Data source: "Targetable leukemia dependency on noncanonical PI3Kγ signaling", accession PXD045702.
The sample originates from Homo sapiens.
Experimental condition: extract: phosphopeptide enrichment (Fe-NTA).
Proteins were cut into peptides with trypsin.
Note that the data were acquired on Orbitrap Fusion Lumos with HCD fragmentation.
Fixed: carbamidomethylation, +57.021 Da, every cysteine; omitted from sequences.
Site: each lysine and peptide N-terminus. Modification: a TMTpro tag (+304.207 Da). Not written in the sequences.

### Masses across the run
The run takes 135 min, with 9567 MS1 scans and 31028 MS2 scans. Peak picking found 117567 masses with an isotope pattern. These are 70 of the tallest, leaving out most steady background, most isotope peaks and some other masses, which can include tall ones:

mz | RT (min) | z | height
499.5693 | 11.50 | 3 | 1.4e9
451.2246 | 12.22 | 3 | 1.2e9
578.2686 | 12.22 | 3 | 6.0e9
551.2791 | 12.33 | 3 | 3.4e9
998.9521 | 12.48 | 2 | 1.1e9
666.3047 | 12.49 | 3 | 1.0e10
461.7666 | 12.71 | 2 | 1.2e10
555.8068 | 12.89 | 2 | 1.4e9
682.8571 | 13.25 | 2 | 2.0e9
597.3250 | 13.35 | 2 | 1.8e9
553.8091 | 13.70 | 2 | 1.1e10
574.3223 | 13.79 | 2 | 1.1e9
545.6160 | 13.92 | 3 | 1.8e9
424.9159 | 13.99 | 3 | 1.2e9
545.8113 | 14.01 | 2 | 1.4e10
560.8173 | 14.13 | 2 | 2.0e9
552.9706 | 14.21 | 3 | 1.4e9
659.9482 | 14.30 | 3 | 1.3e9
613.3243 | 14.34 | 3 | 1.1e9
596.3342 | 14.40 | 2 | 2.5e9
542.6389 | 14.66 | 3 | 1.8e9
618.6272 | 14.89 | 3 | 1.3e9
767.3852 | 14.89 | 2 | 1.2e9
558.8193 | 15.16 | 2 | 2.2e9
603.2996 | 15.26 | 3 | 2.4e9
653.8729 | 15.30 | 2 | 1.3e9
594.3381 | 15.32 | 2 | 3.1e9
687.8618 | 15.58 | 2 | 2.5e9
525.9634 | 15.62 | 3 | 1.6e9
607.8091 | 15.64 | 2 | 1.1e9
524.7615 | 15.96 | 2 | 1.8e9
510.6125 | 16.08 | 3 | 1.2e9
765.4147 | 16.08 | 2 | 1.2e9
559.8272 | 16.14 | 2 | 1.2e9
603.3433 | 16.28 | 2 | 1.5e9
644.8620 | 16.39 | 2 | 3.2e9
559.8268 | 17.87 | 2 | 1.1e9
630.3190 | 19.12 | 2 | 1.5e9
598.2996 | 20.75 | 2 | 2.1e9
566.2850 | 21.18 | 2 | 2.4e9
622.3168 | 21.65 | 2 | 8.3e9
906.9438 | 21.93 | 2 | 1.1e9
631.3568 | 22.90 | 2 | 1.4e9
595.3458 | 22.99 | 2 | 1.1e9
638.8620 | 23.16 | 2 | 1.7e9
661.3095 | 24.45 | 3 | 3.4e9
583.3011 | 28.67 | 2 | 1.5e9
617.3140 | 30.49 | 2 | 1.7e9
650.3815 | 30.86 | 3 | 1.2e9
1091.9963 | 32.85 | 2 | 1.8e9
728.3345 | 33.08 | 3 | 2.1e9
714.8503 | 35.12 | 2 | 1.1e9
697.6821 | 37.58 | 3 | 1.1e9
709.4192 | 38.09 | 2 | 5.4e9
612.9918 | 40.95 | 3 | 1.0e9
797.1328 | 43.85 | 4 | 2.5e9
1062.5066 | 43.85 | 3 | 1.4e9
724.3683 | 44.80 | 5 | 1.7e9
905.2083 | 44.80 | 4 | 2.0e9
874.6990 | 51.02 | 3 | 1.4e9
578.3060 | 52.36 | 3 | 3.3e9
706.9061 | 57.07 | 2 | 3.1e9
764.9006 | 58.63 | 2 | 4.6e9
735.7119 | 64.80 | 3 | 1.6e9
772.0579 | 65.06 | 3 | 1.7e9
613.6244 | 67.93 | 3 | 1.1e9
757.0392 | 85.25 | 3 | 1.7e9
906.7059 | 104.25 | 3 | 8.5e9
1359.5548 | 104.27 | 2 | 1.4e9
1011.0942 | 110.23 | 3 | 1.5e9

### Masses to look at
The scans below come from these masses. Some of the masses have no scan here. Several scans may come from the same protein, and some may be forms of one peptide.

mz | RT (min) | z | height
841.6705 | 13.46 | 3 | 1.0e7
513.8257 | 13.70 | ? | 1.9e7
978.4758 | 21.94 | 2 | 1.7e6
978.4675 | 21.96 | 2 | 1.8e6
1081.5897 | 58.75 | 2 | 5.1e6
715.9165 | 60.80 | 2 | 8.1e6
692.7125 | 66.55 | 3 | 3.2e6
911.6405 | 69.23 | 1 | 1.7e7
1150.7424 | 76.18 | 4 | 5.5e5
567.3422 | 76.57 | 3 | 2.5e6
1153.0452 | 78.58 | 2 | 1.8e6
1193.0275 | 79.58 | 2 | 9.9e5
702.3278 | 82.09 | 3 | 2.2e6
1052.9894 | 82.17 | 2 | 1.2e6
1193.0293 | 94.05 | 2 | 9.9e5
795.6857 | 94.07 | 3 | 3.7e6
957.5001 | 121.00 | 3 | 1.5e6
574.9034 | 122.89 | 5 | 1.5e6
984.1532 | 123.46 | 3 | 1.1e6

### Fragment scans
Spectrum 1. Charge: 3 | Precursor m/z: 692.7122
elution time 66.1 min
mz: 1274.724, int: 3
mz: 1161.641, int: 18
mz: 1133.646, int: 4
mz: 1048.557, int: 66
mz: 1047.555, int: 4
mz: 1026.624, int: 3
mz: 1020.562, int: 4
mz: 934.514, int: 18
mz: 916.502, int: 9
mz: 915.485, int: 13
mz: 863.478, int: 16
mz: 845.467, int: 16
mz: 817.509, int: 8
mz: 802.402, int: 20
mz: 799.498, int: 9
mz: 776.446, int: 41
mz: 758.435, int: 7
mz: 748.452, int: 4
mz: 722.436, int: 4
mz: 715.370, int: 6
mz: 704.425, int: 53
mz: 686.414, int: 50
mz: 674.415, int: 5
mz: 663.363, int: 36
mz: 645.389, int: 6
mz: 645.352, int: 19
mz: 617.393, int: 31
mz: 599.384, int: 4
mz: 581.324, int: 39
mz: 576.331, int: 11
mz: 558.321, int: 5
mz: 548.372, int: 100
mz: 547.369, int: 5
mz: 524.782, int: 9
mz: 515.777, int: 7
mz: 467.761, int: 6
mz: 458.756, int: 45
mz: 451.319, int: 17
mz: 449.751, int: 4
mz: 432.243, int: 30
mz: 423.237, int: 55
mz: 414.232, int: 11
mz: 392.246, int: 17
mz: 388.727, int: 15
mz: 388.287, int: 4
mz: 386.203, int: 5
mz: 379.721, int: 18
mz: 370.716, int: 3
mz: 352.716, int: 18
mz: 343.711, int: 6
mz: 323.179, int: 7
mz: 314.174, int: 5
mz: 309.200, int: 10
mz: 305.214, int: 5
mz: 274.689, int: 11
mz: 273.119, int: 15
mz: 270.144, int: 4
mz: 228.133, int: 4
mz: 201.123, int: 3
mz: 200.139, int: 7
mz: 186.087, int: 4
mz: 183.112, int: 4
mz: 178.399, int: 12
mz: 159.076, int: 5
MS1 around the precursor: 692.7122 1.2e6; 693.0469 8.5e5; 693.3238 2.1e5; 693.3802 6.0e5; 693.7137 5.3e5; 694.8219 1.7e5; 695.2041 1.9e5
Top candidate: SPSSLSANIISS[+79.9663]PK
Est. probability: 0.99
Source protein: Ubiquitin carboxyl-terminal hydrolase 32 (USP32, Q8NFA0)
Assignments: 159.076 int. SA | 183.112 int. SL-H2O | 186.087 int. AN | 200.139 int. NI-CO | 201.123 int. SL | 228.133 int. NI | 273.119 int. SAN | 274.689 y2++ | 305.214 cleaved tag | 309.200 y3-H3PO4++ | 352.716 y4-H3PO4++ | 386.203 int. LSAN | 392.246 b1 | 451.319 y1 | 548.372 y2 | 558.321 b3-H2O | 576.331 b3 | 617.393 y3-H3PO4 | 645.352 b4-H2O | 663.363 b4 | 704.425 y4-H3PO4 | 715.370 y3 | 748.452 a5 | 758.435 b5-H2O | 776.446 b5 | 802.402 y4 | 817.509 y5-H3PO4 | 845.467 b6-H2O | 863.478 b6 | 915.485 y5 | 916.502 b7-H2O | 934.514 b7 | 1020.562 a8 | 1048.557 b8 | 1133.646 a9 | 1161.641 b9 | 1274.724 b10

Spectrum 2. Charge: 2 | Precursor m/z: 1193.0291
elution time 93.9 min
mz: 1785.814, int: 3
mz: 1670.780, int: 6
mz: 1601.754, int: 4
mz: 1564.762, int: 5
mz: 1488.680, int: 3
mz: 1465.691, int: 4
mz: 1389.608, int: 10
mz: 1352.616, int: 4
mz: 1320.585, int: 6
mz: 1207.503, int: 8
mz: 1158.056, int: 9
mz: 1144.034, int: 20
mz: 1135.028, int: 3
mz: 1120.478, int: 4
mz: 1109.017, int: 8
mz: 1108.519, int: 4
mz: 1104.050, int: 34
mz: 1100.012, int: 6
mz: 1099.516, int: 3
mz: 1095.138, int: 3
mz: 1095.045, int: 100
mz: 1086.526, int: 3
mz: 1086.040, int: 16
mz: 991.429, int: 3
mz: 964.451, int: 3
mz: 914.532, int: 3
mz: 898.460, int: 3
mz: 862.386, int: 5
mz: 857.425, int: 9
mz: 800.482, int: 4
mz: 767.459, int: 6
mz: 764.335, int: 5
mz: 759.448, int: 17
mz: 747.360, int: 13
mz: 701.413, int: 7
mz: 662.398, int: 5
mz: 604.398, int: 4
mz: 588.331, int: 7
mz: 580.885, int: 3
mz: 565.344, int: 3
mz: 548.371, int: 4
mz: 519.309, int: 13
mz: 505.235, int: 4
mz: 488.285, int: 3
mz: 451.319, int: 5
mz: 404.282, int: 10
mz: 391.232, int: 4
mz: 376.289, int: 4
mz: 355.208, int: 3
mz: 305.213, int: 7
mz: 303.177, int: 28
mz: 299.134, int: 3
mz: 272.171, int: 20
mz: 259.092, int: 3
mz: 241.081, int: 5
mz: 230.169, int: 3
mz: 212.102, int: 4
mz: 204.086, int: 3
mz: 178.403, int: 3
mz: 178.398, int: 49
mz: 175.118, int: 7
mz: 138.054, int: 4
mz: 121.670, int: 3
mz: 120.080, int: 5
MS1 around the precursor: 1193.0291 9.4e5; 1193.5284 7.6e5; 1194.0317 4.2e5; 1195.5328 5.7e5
Top candidate: VDS[+79.9663]LVS[+79.9663]LSEEDLESDQR
Est. probability: 0.99
Source protein: A-kinase anchor protein 13 (AKAP13, Q12802)
Assignments: 175.118 y1 | 303.177 y2 | 305.213 cleaved tag | 376.289 a1 | 404.282 b1 | 505.235 y4 | 519.309 b2 | 588.331 b3-H3PO4 | 701.413 b4-H3PO4 | 747.360 y6 | 800.482 b5-H3PO4 | 862.386 y7 | 898.460 b5 | 991.429 y8 | 1120.478 y9 | 1144.034 precursor-H3PO4++ | 1207.503 y10 | 1320.585 y11 | 1389.608 y12-H3PO4 | 1488.680 y13-H3PO4 | 1601.754 y14-H3PO4

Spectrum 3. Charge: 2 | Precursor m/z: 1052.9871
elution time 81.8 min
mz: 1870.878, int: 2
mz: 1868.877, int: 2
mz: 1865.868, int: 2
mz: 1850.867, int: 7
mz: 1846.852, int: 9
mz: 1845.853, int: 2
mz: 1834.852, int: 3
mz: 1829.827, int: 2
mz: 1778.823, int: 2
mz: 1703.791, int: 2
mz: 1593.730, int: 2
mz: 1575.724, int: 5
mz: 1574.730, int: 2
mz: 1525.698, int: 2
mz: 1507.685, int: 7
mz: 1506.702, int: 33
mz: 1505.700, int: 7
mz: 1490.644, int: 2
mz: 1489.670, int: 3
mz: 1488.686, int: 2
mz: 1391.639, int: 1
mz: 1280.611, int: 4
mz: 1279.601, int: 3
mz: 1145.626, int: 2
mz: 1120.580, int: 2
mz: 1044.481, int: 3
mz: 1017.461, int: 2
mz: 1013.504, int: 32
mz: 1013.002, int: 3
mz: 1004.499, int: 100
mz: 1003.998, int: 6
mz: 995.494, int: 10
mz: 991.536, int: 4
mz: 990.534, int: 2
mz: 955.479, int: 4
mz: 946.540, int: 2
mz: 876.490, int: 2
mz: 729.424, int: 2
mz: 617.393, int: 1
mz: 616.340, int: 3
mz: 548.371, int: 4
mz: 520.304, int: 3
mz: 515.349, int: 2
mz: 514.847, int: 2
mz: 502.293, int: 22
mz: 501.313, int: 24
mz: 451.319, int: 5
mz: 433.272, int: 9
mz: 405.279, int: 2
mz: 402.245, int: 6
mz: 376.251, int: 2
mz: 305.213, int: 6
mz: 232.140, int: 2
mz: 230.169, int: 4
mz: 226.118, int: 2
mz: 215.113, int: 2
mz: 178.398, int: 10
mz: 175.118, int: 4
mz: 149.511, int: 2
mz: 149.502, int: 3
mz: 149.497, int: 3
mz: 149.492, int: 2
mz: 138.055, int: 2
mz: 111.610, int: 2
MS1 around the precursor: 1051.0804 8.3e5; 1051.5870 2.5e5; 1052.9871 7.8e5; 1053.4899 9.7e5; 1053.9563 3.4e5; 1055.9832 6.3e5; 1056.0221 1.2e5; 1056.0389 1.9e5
Top candidate: QS[+79.9663]PECENFLDVGLGR
Est. probability: 0.99
Source protein: A-kinase anchor protein 13 (AKAP13, Q12802)
Assignments: 175.118 y1 | 215.113 y2-NH3 | 232.140 y2 | 305.213 cleaved tag | 402.245 y4 | 405.279 a1 | 433.272 b1 | 501.313 y5 | 502.293 b2-H3PO4 | 616.340 y6 | 729.424 y7 | 876.490 y8 | 990.534 y9 | 1003.998 precursor-H3PO4++ | 1017.461 b6-H3PO4 | 1044.481 precursor-NH3++ | 1279.601 y11 | 1488.686 y13-NH3 | 1505.700 y13 | 1574.730 y14-H3PO4

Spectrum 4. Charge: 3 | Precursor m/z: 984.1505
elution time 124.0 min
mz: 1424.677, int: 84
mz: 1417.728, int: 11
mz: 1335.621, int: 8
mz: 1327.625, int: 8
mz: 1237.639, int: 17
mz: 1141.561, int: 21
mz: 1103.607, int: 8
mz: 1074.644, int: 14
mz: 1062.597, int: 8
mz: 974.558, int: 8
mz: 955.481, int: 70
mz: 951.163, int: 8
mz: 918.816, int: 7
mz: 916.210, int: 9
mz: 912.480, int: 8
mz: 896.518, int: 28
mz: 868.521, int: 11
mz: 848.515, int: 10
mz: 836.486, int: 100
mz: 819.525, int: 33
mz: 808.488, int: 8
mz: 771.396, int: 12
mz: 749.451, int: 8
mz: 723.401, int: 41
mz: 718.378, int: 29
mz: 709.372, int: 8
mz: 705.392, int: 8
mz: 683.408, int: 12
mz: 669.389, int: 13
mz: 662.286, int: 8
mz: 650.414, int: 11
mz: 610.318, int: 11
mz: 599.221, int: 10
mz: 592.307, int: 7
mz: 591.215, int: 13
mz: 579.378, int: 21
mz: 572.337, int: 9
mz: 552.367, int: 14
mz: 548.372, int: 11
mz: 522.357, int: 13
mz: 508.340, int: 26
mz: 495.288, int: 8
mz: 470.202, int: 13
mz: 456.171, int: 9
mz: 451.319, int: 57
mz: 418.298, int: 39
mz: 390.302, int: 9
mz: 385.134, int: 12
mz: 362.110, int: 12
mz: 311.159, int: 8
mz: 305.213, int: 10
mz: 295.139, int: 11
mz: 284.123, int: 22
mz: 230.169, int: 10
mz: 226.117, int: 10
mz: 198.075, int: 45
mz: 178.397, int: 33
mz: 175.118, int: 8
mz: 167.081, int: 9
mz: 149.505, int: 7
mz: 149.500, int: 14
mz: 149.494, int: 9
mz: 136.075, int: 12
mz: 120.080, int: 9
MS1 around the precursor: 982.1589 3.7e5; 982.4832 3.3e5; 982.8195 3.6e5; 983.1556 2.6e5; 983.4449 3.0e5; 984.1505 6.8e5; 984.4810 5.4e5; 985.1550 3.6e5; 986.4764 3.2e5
Top candidate: SMSLIPT[+79.9663]SPQVPGEWPSPEELGAR picked at isotope +1
Est. probability: 0.45
Also possible: IPSFFPS[+79.9663]PEEPPS[+79.9663]PSAPSIAK, probability 0.45
Source protein: Protein Smaug homolog 2 (SAMD4B, Q5PRF9), if the peptide is right
Assignments under the best match: 175.118 y1 | 284.123 int. PGE | 305.213 cleaved tag | 470.202 int. PGEW | 495.288 a2 | 591.215 int. PT[+79.9663]SPQ | 592.307 b3-H2O | 610.318 b3 | 705.392 b4-H2O | 723.401 b4 | 771.396 y7 | 808.488 a5 | 836.486 b5 | 951.163 precursor-H3PO4+++ | 955.481 y9 | 1103.607 b8-H3PO4 | 1141.561 y10 | 1327.625 y12 | 1424.677 y13

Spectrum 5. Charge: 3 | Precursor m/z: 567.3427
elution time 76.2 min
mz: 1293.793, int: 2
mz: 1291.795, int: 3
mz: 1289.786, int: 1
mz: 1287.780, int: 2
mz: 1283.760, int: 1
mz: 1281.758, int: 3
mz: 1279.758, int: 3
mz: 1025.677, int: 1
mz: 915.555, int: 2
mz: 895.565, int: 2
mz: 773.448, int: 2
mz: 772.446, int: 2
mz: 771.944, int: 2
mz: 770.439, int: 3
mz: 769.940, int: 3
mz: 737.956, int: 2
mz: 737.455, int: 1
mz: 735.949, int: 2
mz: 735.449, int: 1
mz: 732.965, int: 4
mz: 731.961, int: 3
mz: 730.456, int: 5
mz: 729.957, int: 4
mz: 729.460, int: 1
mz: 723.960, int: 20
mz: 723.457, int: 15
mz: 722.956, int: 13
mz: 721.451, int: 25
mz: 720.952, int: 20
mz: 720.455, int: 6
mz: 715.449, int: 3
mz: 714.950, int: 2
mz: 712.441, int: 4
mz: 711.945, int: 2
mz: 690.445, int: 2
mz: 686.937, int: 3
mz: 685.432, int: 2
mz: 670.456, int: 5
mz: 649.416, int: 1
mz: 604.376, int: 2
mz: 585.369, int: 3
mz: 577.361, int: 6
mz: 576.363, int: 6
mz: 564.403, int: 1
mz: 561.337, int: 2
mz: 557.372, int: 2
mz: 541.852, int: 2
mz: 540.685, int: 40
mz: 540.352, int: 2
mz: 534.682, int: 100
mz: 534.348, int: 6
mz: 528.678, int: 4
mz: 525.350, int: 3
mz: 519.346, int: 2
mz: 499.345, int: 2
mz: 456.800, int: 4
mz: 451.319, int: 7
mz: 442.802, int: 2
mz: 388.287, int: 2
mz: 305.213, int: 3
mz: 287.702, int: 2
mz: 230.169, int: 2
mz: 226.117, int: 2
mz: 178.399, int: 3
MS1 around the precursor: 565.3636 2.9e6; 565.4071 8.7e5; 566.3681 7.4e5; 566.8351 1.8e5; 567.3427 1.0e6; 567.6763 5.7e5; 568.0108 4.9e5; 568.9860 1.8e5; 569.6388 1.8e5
Top candidate: LRLPQIGS[+79.9663]K
Est. probability: 0.99
Source protein: Ubiquitin carboxyl-terminal hydrolase 32 (USP32, Q8NFA0) (or a close relative)
Assignments: 287.702 b2++ | 305.213 cleaved tag | 451.319 y1 | 456.800 b5++ | 534.682 precursor-H3PO4+++ | 541.852 b7++ | 557.372 b2-NH3 | 561.337 precursor-H2O+++ | 576.363 b8-H3PO4++ | 577.361 y3-H3PO4 | 670.456 b3-NH3 | 690.445 y4-H3PO4 | 895.565 b5-NH3 | 915.555 y6-H3PO4 | 1025.677 b6

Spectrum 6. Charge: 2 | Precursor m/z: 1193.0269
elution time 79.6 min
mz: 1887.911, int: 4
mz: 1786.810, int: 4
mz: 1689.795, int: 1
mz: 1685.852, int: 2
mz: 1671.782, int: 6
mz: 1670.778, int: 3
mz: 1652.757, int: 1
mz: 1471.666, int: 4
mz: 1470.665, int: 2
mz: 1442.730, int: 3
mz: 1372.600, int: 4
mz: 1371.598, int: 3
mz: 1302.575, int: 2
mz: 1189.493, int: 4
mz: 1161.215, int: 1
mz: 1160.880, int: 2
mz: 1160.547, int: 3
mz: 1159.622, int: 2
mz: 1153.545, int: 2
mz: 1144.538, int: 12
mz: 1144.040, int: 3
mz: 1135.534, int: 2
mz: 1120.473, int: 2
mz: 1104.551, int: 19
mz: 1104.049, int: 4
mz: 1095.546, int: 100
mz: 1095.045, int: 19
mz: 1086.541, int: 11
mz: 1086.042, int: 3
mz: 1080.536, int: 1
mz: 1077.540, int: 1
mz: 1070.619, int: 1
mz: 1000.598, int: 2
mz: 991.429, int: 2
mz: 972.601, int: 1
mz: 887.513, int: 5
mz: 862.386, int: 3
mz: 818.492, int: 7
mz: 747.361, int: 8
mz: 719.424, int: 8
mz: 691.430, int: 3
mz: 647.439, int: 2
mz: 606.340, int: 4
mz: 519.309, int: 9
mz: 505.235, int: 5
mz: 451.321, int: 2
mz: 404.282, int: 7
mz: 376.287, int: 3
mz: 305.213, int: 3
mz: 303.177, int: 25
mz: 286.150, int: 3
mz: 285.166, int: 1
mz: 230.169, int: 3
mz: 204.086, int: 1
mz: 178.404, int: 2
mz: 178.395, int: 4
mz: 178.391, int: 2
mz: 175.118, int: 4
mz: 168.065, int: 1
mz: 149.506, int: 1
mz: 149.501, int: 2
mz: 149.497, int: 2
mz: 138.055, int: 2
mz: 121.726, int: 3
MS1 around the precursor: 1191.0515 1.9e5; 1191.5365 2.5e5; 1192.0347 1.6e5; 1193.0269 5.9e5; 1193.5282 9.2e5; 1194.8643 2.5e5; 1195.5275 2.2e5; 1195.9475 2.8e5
The same precursor as scan 2, but 14 min earlier. A modification may sit on another residue here, which would move the fragments between the two sites. Recurring here: scan 2's b2, y1, y2, y4, y6, y7, y8 and y9.
Top candidate: VDSLVS[+79.9663]LS[+79.9663]EEDLESDQR
Est. probability: 0.99
Source protein: A-kinase anchor protein 13 (AKAP13, Q12802)
Assignments: 175.118 y1 | 285.166 y2-H2O | 286.150 y2-NH3 | 303.177 y2 | 305.213 cleaved tag | 376.287 a1 | 404.282 b1 | 505.235 y4 | 519.309 b2 | 606.340 b3 | 691.430 a4 | 719.424 b4 | 747.361 y6 | 818.492 b5 | 862.386 y7 | 887.513 b6-H3PO4 | 991.429 y8 | 1000.598 b7-H3PO4 | 1120.473 y9 | 1144.040 precursor-H3PO4++ | 1189.493 y10-H3PO4 | 1302.575 y11-H3PO4

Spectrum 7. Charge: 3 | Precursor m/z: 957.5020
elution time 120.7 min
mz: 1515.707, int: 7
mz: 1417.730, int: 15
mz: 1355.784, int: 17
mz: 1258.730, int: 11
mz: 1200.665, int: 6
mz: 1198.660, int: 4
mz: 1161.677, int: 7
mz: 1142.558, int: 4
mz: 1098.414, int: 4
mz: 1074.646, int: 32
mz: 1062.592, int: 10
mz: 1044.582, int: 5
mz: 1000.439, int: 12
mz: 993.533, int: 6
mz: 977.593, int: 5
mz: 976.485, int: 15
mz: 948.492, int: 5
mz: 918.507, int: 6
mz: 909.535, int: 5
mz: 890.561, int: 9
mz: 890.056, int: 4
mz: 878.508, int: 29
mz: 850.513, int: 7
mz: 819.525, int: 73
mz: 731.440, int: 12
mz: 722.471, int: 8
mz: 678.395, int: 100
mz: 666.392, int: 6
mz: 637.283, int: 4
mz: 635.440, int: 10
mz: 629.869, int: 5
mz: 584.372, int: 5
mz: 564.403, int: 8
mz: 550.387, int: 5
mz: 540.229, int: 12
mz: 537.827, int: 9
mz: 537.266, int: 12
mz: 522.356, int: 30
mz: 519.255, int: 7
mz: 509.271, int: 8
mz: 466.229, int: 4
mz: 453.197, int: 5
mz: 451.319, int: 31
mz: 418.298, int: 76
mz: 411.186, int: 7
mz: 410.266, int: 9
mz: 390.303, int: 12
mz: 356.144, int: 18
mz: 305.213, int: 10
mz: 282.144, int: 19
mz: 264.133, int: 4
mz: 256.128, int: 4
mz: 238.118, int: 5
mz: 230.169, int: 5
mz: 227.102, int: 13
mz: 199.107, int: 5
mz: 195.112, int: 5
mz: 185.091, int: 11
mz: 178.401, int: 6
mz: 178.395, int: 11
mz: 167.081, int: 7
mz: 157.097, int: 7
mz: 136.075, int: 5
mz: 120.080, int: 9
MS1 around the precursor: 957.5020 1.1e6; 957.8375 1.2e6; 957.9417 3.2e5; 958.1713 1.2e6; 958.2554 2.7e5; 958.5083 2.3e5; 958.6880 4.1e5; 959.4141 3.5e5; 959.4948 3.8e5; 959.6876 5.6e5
Top candidate: IPS[+79.9663]FFPSPEEPPSPSAPSIAK
Est. probability: 0.99
Source protein: A-kinase anchor protein 13 (AKAP13, Q12802)
Assignments: 120.080 Imm-F | 157.097 int. PS-CO | 167.081 int. PS-H2O | 185.091 int. PS | 195.112 int. PP | 199.107 int. PE-CO | 227.102 int. PE | 238.118 int. PSA-H2O | 256.128 int. PSA | 264.133 int. PSP-H2O | 282.144 int. PSP | 305.213 cleaved tag | 356.144 int. PEE | 390.303 a1 | 410.266 y5++ | 411.186 int. PSPE | 418.298 b1 | 451.319 y1 | 453.197 int. PEEP | 466.229 int. PPSPS | 522.356 y2 | 537.266 int. PPSPSA | 537.827 y8++ | 540.229 int. PSPEE | 584.372 b3-H3PO4 | 629.869 y10++ | 635.440 y3 | 637.283 int. PSPEEP | 678.395 y11++ | 722.471 y4 | 731.440 b4-H3PO4 | 819.525 y5 | 878.508 b5-H3PO4 | 890.561 y6 | 948.492 a5 | 976.485 b5 | 977.593 y7 | 1062.592 b7-H3PO4 | 1074.646 y8 | 1142.558 b7-H2O | 1161.677 y9 | 1258.730 y10 | 1355.784 y11 | 1417.730 b10-H3PO4 | 1515.707 b10

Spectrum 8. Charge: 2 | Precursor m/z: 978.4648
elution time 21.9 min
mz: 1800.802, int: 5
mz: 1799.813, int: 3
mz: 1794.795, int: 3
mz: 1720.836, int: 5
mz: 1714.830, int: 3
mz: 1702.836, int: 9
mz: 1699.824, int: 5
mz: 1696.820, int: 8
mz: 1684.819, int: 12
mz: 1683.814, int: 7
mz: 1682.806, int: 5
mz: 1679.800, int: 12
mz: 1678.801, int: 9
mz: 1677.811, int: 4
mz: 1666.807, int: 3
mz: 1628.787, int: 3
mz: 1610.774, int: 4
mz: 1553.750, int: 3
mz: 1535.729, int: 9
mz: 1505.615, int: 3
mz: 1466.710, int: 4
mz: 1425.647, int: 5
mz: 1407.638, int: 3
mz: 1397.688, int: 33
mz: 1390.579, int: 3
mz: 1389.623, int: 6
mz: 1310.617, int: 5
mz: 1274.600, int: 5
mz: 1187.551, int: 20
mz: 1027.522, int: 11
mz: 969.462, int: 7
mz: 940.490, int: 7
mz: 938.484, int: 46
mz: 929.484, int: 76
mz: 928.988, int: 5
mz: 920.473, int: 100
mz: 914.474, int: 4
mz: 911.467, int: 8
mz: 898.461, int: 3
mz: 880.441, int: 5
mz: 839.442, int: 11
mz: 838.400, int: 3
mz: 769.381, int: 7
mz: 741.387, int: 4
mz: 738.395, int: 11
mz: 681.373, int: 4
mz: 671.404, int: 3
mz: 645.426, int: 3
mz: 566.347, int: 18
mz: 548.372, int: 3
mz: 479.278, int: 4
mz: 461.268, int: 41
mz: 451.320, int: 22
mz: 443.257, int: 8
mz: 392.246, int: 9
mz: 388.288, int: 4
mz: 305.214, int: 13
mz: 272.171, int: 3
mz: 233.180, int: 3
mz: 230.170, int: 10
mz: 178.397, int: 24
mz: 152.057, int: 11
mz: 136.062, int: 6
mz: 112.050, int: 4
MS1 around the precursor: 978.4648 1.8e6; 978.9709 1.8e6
Top candidate: SS[+79.9663]PICSTTGDDK
Est. probability: 0.99
Source protein: A-kinase anchor protein 13 (AKAP13, Q12802)
Assignments: 305.214 cleaved tag | 392.246 b1 | 451.320 y1 | 461.268 b2-H3PO4 | 566.347 y2 | 671.404 b4-H3PO4 | 681.373 y3 | 738.395 y4 | 741.387 a4 | 769.381 b4 | 839.442 y5 | 929.484 precursor-H3PO4++ | 940.490 y6 | 969.462 precursor-H2O++ | 1027.522 y7 | 1187.551 y8 | 1390.579 b10 | 1397.688 y10 | 1407.638 b11-H3PO4 | 1466.710 y11-H3PO4 | 1505.615 b11

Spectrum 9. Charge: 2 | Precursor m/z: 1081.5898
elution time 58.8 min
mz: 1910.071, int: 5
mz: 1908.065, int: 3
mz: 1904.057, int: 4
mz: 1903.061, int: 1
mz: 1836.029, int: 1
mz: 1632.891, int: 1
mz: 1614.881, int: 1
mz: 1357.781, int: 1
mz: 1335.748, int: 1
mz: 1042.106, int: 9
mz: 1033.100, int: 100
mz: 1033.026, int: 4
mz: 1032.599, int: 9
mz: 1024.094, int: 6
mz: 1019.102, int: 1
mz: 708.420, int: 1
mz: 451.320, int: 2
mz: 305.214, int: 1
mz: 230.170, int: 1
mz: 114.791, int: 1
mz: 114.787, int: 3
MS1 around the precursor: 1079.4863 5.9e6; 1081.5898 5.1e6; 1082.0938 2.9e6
Top candidate: S[+79.9663]LSRPSSLIEQEK
Est. probability: 0.20
Also possible: SLSRPSS[+79.9663]LIEQEK, probability 0.15; SLS[+79.9663]RPSSLIEQEK, probability 0.10; SLSRPS[+79.9663]SLIEQEK, probability 0.10
Source protein: A-kinase anchor protein 13 (AKAP13, Q12802), if the peptide is right
Assignments under the best match: 305.214 cleaved tag | 451.320 y1 | 708.420 y3 | 1032.599 precursor-H3PO4++

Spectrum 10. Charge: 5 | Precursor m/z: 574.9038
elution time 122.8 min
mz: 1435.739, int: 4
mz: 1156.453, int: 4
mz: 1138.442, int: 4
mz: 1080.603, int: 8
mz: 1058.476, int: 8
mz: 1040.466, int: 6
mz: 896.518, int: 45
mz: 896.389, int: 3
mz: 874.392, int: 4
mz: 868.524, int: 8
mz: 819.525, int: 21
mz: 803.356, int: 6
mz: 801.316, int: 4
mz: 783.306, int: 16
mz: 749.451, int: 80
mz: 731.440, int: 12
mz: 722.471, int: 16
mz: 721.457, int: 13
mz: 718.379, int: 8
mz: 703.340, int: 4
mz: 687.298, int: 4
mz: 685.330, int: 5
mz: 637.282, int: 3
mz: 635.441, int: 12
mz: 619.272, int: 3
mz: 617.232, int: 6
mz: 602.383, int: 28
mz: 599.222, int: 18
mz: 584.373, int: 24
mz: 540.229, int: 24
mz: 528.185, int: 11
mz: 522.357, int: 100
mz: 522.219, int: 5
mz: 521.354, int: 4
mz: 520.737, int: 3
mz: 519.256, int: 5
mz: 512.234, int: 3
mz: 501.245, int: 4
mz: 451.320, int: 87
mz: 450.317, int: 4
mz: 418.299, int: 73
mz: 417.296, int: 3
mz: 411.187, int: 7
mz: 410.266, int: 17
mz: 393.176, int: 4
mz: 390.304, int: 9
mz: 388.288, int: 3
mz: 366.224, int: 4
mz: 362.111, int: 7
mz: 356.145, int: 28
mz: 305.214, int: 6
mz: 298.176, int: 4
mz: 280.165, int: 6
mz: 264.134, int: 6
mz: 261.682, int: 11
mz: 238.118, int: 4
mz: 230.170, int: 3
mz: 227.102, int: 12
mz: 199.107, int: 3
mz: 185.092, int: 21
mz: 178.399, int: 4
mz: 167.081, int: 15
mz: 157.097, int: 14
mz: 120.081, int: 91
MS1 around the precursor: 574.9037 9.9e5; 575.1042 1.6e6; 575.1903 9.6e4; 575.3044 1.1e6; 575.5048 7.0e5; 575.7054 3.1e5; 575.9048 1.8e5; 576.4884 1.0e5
The same neutral mass as scan 7, in a different charge state, but 2 min later. A modification may sit on another residue here, which would move the fragments between the two sites. Shared peaks include that scan's b1, y1, y2, y3, y4, y5 and y5++.
Top candidate: IPSFFPSPEEPPS[+79.9663]PSAPSIAK
Est. probability: 0.80
Also possible: IPSFFPSPEEPPSPS[+79.9663]APSIAK, probability 0.15
Source protein: A-kinase anchor protein 13 (AKAP13, Q12802)
Assignments under the best match: 120.081 Imm-F | 157.097 int. PS-CO | 167.081 int. PS-H2O | 185.092 int. PS | 199.107 int. PE-CO | 227.102 int. PE | 261.682 y2++ | 280.165 int. PSI-H2O | 298.176 int. PSI | 305.214 cleaved tag | 356.145 int. PEE | 362.111 int. PPS[+79.9663] | 390.304 a1 | 410.266 y5++ | 411.187 int. PSPE | 418.299 b1 | 451.320 y1 | 522.357 y2 | 540.229 int. PSPEE | 584.373 b3-H2O | 602.383 b3 | 617.232 int. PPS[+79.9663]PSA | 635.441 y3 | 637.282 int. PSPEEP | 718.379 y11++ | 721.457 a4 | 722.471 y4 | 731.440 b4-H2O | 749.451 b4 | 819.525 y5 | 868.524 a5 | 896.518 b5 | 1080.603 b7 | 1435.739 b10

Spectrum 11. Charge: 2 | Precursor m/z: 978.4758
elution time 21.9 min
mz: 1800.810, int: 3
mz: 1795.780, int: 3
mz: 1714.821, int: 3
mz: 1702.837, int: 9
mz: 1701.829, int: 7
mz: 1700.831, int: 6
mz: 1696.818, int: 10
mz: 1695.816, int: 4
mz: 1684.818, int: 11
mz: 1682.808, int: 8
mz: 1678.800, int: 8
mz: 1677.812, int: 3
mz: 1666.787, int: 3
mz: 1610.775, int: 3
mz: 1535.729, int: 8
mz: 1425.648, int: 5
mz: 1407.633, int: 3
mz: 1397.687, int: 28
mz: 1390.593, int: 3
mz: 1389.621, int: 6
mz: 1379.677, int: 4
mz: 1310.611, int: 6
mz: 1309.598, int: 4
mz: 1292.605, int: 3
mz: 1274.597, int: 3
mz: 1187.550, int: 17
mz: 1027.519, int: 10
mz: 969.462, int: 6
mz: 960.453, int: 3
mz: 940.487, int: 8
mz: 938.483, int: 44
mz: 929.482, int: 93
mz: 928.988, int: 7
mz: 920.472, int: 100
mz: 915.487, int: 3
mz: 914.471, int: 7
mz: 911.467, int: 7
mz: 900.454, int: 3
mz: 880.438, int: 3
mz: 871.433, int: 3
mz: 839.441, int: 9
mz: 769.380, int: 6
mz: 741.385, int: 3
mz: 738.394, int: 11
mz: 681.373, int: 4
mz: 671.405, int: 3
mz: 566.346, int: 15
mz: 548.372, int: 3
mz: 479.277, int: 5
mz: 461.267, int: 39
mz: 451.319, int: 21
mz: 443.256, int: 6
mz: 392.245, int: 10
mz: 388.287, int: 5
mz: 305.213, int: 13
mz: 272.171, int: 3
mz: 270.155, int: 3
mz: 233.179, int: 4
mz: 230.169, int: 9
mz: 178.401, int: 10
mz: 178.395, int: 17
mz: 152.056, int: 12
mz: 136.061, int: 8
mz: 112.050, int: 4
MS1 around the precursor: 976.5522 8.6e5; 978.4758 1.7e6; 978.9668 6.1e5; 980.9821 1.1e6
Same precursor as scan 8 and at about the same time. Recurring here: that scan's y2, y3, y4, y5, y6, y7, y8 and y10.
Top candidate: SS[+79.9663]PICSTTGDDK
Est. probability: 0.90
Source protein: A-kinase anchor protein 13 (AKAP13, Q12802)
Assignments: 305.213 cleaved tag | 392.245 b1 | 451.319 y1 | 461.267 b2-H3PO4 | 566.346 y2 | 671.405 b4-H3PO4 | 681.373 y3 | 738.394 y4 | 741.385 a4 | 769.380 b4 | 839.441 y5 | 929.482 precursor-H3PO4++ | 940.487 y6 | 969.462 precursor-H2O++ | 1027.519 y7 | 1187.550 y8 | 1292.605 b10-H3PO4 | 1379.677 y10-H2O | 1390.593 b10 | 1397.687 y10 | 1407.633 b11-H3PO4

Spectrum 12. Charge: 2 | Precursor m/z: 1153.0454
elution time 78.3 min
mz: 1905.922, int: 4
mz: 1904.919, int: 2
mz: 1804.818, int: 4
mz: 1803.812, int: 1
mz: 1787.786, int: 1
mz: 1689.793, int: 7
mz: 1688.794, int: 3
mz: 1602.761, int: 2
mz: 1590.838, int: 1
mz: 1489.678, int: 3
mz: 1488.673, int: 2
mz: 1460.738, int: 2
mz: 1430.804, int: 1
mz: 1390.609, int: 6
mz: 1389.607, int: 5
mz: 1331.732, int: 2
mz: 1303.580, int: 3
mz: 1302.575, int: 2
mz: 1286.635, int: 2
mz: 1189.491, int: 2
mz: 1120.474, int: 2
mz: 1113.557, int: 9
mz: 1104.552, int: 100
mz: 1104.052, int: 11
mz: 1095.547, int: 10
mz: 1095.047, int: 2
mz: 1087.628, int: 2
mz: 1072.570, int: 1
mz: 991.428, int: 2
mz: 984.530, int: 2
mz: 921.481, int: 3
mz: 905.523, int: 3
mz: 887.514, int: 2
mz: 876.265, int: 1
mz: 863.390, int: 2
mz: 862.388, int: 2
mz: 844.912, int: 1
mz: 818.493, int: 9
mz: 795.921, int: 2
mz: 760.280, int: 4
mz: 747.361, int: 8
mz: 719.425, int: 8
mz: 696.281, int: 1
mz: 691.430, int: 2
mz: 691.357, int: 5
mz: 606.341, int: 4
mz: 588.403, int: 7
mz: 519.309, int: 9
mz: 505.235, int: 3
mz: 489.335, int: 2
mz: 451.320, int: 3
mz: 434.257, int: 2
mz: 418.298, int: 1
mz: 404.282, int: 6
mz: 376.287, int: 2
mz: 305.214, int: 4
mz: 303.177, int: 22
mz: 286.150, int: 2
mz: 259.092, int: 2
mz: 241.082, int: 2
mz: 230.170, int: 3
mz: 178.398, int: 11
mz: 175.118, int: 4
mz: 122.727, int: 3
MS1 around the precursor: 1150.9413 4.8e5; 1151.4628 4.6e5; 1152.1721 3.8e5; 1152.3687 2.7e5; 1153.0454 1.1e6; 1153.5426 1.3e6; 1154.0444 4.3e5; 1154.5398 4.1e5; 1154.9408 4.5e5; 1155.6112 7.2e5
Relative to scan 6, the neutral mass is about 79.96 Da lighter. Shared peaks include that scan's b5, y1, y2, y4, y6, y7, y8 and y9.
Top candidate: VDSLVSLS[+79.9663]EEDLESDQR
Est. probability: 0.99
Source protein: A-kinase anchor protein 13 (AKAP13, Q12802)
Assignments: 175.118 y1 | 286.150 y2-NH3 | 303.177 y2 | 305.214 cleaved tag | 376.287 a1 | 404.282 b1 | 505.235 y4 | 519.309 b2 | 606.341 b3 | 691.430 a4 | 719.425 b4 | 747.361 y6 | 818.493 b5 | 862.388 y7 | 887.514 b6-H2O | 905.523 b6 | 991.428 y8 | 1087.628 b8-H3PO4 | 1104.052 precursor-H3PO4++ | 1120.474 y9 | 1189.491 y10-H3PO4 | 1302.575 y11-H3PO4 | 1303.580 y11-H3PO4 isotope | 1389.607 y12-H3PO4 | 1390.609 y12-H3PO4 isotope | 1460.738 b11-H3PO4 | 1488.673 y13-H3PO4 | 1489.678 y13-H3PO4 isotope | 1688.794 y15-H3PO4 | 1803.812 y16-H3PO4 | 1904.919 b15-H3PO4 | 1905.922 b15-H3PO4 isotope

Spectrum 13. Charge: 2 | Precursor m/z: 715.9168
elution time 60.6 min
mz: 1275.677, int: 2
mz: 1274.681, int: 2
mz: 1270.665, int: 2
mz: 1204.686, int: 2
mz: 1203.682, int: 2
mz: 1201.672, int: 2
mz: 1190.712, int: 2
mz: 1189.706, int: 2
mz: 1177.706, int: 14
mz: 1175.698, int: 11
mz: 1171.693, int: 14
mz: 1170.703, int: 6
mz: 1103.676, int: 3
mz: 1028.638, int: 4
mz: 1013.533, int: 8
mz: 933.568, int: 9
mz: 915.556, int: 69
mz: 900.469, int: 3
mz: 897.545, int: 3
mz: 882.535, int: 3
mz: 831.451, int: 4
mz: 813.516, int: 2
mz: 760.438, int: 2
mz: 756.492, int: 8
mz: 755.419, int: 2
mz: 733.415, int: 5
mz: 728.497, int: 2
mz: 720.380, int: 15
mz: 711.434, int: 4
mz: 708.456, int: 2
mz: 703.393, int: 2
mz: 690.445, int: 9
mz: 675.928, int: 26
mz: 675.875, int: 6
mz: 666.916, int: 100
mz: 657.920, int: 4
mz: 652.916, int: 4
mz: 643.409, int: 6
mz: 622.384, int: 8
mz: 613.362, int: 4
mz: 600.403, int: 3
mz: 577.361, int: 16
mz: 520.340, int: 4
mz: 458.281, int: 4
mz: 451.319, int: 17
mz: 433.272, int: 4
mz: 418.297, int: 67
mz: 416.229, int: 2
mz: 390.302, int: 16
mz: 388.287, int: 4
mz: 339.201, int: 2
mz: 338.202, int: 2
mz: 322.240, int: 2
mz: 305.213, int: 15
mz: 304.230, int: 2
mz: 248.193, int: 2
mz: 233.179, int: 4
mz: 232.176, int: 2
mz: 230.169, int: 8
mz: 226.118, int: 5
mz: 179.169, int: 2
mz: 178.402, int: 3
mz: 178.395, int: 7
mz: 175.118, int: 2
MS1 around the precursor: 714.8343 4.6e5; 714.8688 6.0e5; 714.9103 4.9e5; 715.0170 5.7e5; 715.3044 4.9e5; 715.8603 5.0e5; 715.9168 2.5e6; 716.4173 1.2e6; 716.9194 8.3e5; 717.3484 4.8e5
Top candidate: LPQIGS[+79.9663]K
Est. probability: 0.99
Source protein: Ubiquitin carboxyl-terminal hydrolase 32 (USP32, Q8NFA0) (or a close relative)
Assignments: 226.118 int. PQ | 305.213 cleaved tag | 339.201 int. PQI | 390.302 a1 | 418.297 b1 | 451.319 y1 | 458.281 y6-H3PO4++ | 520.340 y2-H3PO4 | 577.361 y3-H3PO4 | 643.409 b3 | 690.445 y4-H3PO4 | 728.497 a4 | 756.492 b4 | 813.516 b5 | 882.535 b6-H3PO4 | 915.556 y6-H3PO4 | 1013.533 y6

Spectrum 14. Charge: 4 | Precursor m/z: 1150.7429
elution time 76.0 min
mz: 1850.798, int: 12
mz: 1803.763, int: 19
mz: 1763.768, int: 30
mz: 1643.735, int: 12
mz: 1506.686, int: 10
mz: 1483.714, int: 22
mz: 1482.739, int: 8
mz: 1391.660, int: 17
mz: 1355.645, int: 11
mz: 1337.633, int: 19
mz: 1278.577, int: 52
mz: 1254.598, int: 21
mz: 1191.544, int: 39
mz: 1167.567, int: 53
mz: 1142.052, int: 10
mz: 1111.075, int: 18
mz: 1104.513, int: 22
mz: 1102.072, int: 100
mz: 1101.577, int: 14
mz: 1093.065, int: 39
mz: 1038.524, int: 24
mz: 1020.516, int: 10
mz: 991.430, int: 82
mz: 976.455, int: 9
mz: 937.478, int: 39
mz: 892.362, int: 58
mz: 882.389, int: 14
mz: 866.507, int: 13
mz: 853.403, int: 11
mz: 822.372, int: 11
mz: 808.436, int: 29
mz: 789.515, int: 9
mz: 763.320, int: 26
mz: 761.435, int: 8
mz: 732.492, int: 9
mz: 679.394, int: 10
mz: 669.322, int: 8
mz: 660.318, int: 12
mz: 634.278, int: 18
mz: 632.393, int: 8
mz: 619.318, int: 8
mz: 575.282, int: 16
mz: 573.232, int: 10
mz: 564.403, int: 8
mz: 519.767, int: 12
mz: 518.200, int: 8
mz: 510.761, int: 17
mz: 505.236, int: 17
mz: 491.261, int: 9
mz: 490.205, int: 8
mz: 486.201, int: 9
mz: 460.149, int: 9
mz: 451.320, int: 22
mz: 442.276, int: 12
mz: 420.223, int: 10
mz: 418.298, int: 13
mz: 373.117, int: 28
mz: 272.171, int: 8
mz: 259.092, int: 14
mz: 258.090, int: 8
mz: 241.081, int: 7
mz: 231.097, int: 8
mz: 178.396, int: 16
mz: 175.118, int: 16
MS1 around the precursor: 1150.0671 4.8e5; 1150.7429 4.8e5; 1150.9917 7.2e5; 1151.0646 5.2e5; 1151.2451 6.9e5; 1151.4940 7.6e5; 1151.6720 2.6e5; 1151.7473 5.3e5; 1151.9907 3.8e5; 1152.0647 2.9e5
Top candidate: LSSSEETESTQCCPGS[+79.9663]PVAQTESPCDLSSIVEEENTDR
Est. probability: 0.80
Also possible: LSSSEETESTQCCPGSPVAQTES[+79.9663]PCDLSSIVEEENTDR, probability 0.10; LSSSEETESTQCCPGSPVAQT[+79.9663]ESPCDLSSIVEEENTDR, probability 0.05
Source protein: A-kinase anchor protein 13 (AKAP13, Q12802)
Assignments under the best match: 175.118 y1 | 231.097 int. ET | 241.081 int. EE-H2O | 258.090 int. CP | 259.092 int. EE | 373.117 int. PCD | 418.298 b1 | 460.149 int. SPCD | 486.201 int. PCDL | 505.236 y4 | 518.200 int. PGS[+79.9663]PV | 573.232 int. PCDLS | 634.278 y5 | 679.394 b4 | 763.320 y6 | 808.436 b5 | 882.389 y15++ | 892.362 y7 | 937.478 b6 | 991.430 y8 | 1020.516 b7-H2O | 1038.524 b7 | 1104.513 y9 | 1167.567 b8 | 1191.544 y10 | 1254.598 b9 | 1278.577 y11 | 1337.633 b10-H2O | 1355.645 b10 | 1391.660 y12 | 1483.714 b11 | 1506.686 y13 | 1643.735 b12 | 1763.768 y15 | 1803.763 b13 | 1850.798 y16

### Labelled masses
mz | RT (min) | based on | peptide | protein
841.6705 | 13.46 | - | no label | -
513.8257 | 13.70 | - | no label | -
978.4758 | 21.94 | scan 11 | SS[+79.9663]PICSTTGDDK | AKAP13
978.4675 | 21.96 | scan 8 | SS[+79.9663]PICSTTGDDK | AKAP13
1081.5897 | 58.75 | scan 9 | S[+79.9663]LSRPSSLIEQEK (only a guess) | AKAP13, if the peptide is right
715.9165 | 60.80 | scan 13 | LPQIGS[+79.9663]K | USP32 (or a close relative)
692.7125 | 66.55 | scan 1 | SPSSLSANIISS[+79.9663]PK | USP32
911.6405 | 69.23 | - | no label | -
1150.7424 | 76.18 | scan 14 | LSSSEETESTQCCPGS[+79.9663]PVAQTESPCDLSSIVEEENTDR (site uncertain) | AKAP13
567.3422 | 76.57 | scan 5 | LRLPQIGS[+79.9663]K | USP32 (or a close relative)
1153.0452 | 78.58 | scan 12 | VDSLVSLS[+79.9663]EEDLESDQR | AKAP13
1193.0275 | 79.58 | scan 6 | VDSLVS[+79.9663]LS[+79.9663]EEDLESDQR | AKAP13
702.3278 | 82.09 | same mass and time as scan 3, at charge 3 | QS[+79.9663]PECENFLDVGLGR | AKAP13
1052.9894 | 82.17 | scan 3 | QS[+79.9663]PECENFLDVGLGR | AKAP13
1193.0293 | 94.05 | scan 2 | VDS[+79.9663]LVS[+79.9663]LSEEDLESDQR | AKAP13
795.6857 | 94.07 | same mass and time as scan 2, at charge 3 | VDS[+79.9663]LVS[+79.9663]LSEEDLESDQR | AKAP13
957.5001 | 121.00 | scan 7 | IPS[+79.9663]FFPSPEEPPSPSAPSIAK | AKAP13
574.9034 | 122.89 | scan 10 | IPSFFPSPEEPPS[+79.9663]PSAPSIAK (site uncertain) | AKAP13
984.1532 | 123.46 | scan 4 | SMSLIPT[+79.9663]SPQVPGEWPSPEELGAR picked at isotope +1 (only a guess) | SAMD4B, if the peptide is right

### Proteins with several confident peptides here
- Scans 1, 5 and 13: 3 peptides of Ubiquitin carboxyl-terminal hydrolase 32 (USP32, Q8NFA0). These scans cover residues 1361-1374 and 1409-1417 of its 1604 residues. 2 of the peptides could also come from a close relative.
- Scans 2, 3, 6, 7, 8, 10, 11, 12 and 14: 5 peptides of A-kinase anchor protein 13 (AKAP13, Q12802). These scans cover residues 330-367, 649-660, 1410-1424, 1640-1656 and 2697-2717 of its 2813 residues. Scan 9 may belong here too.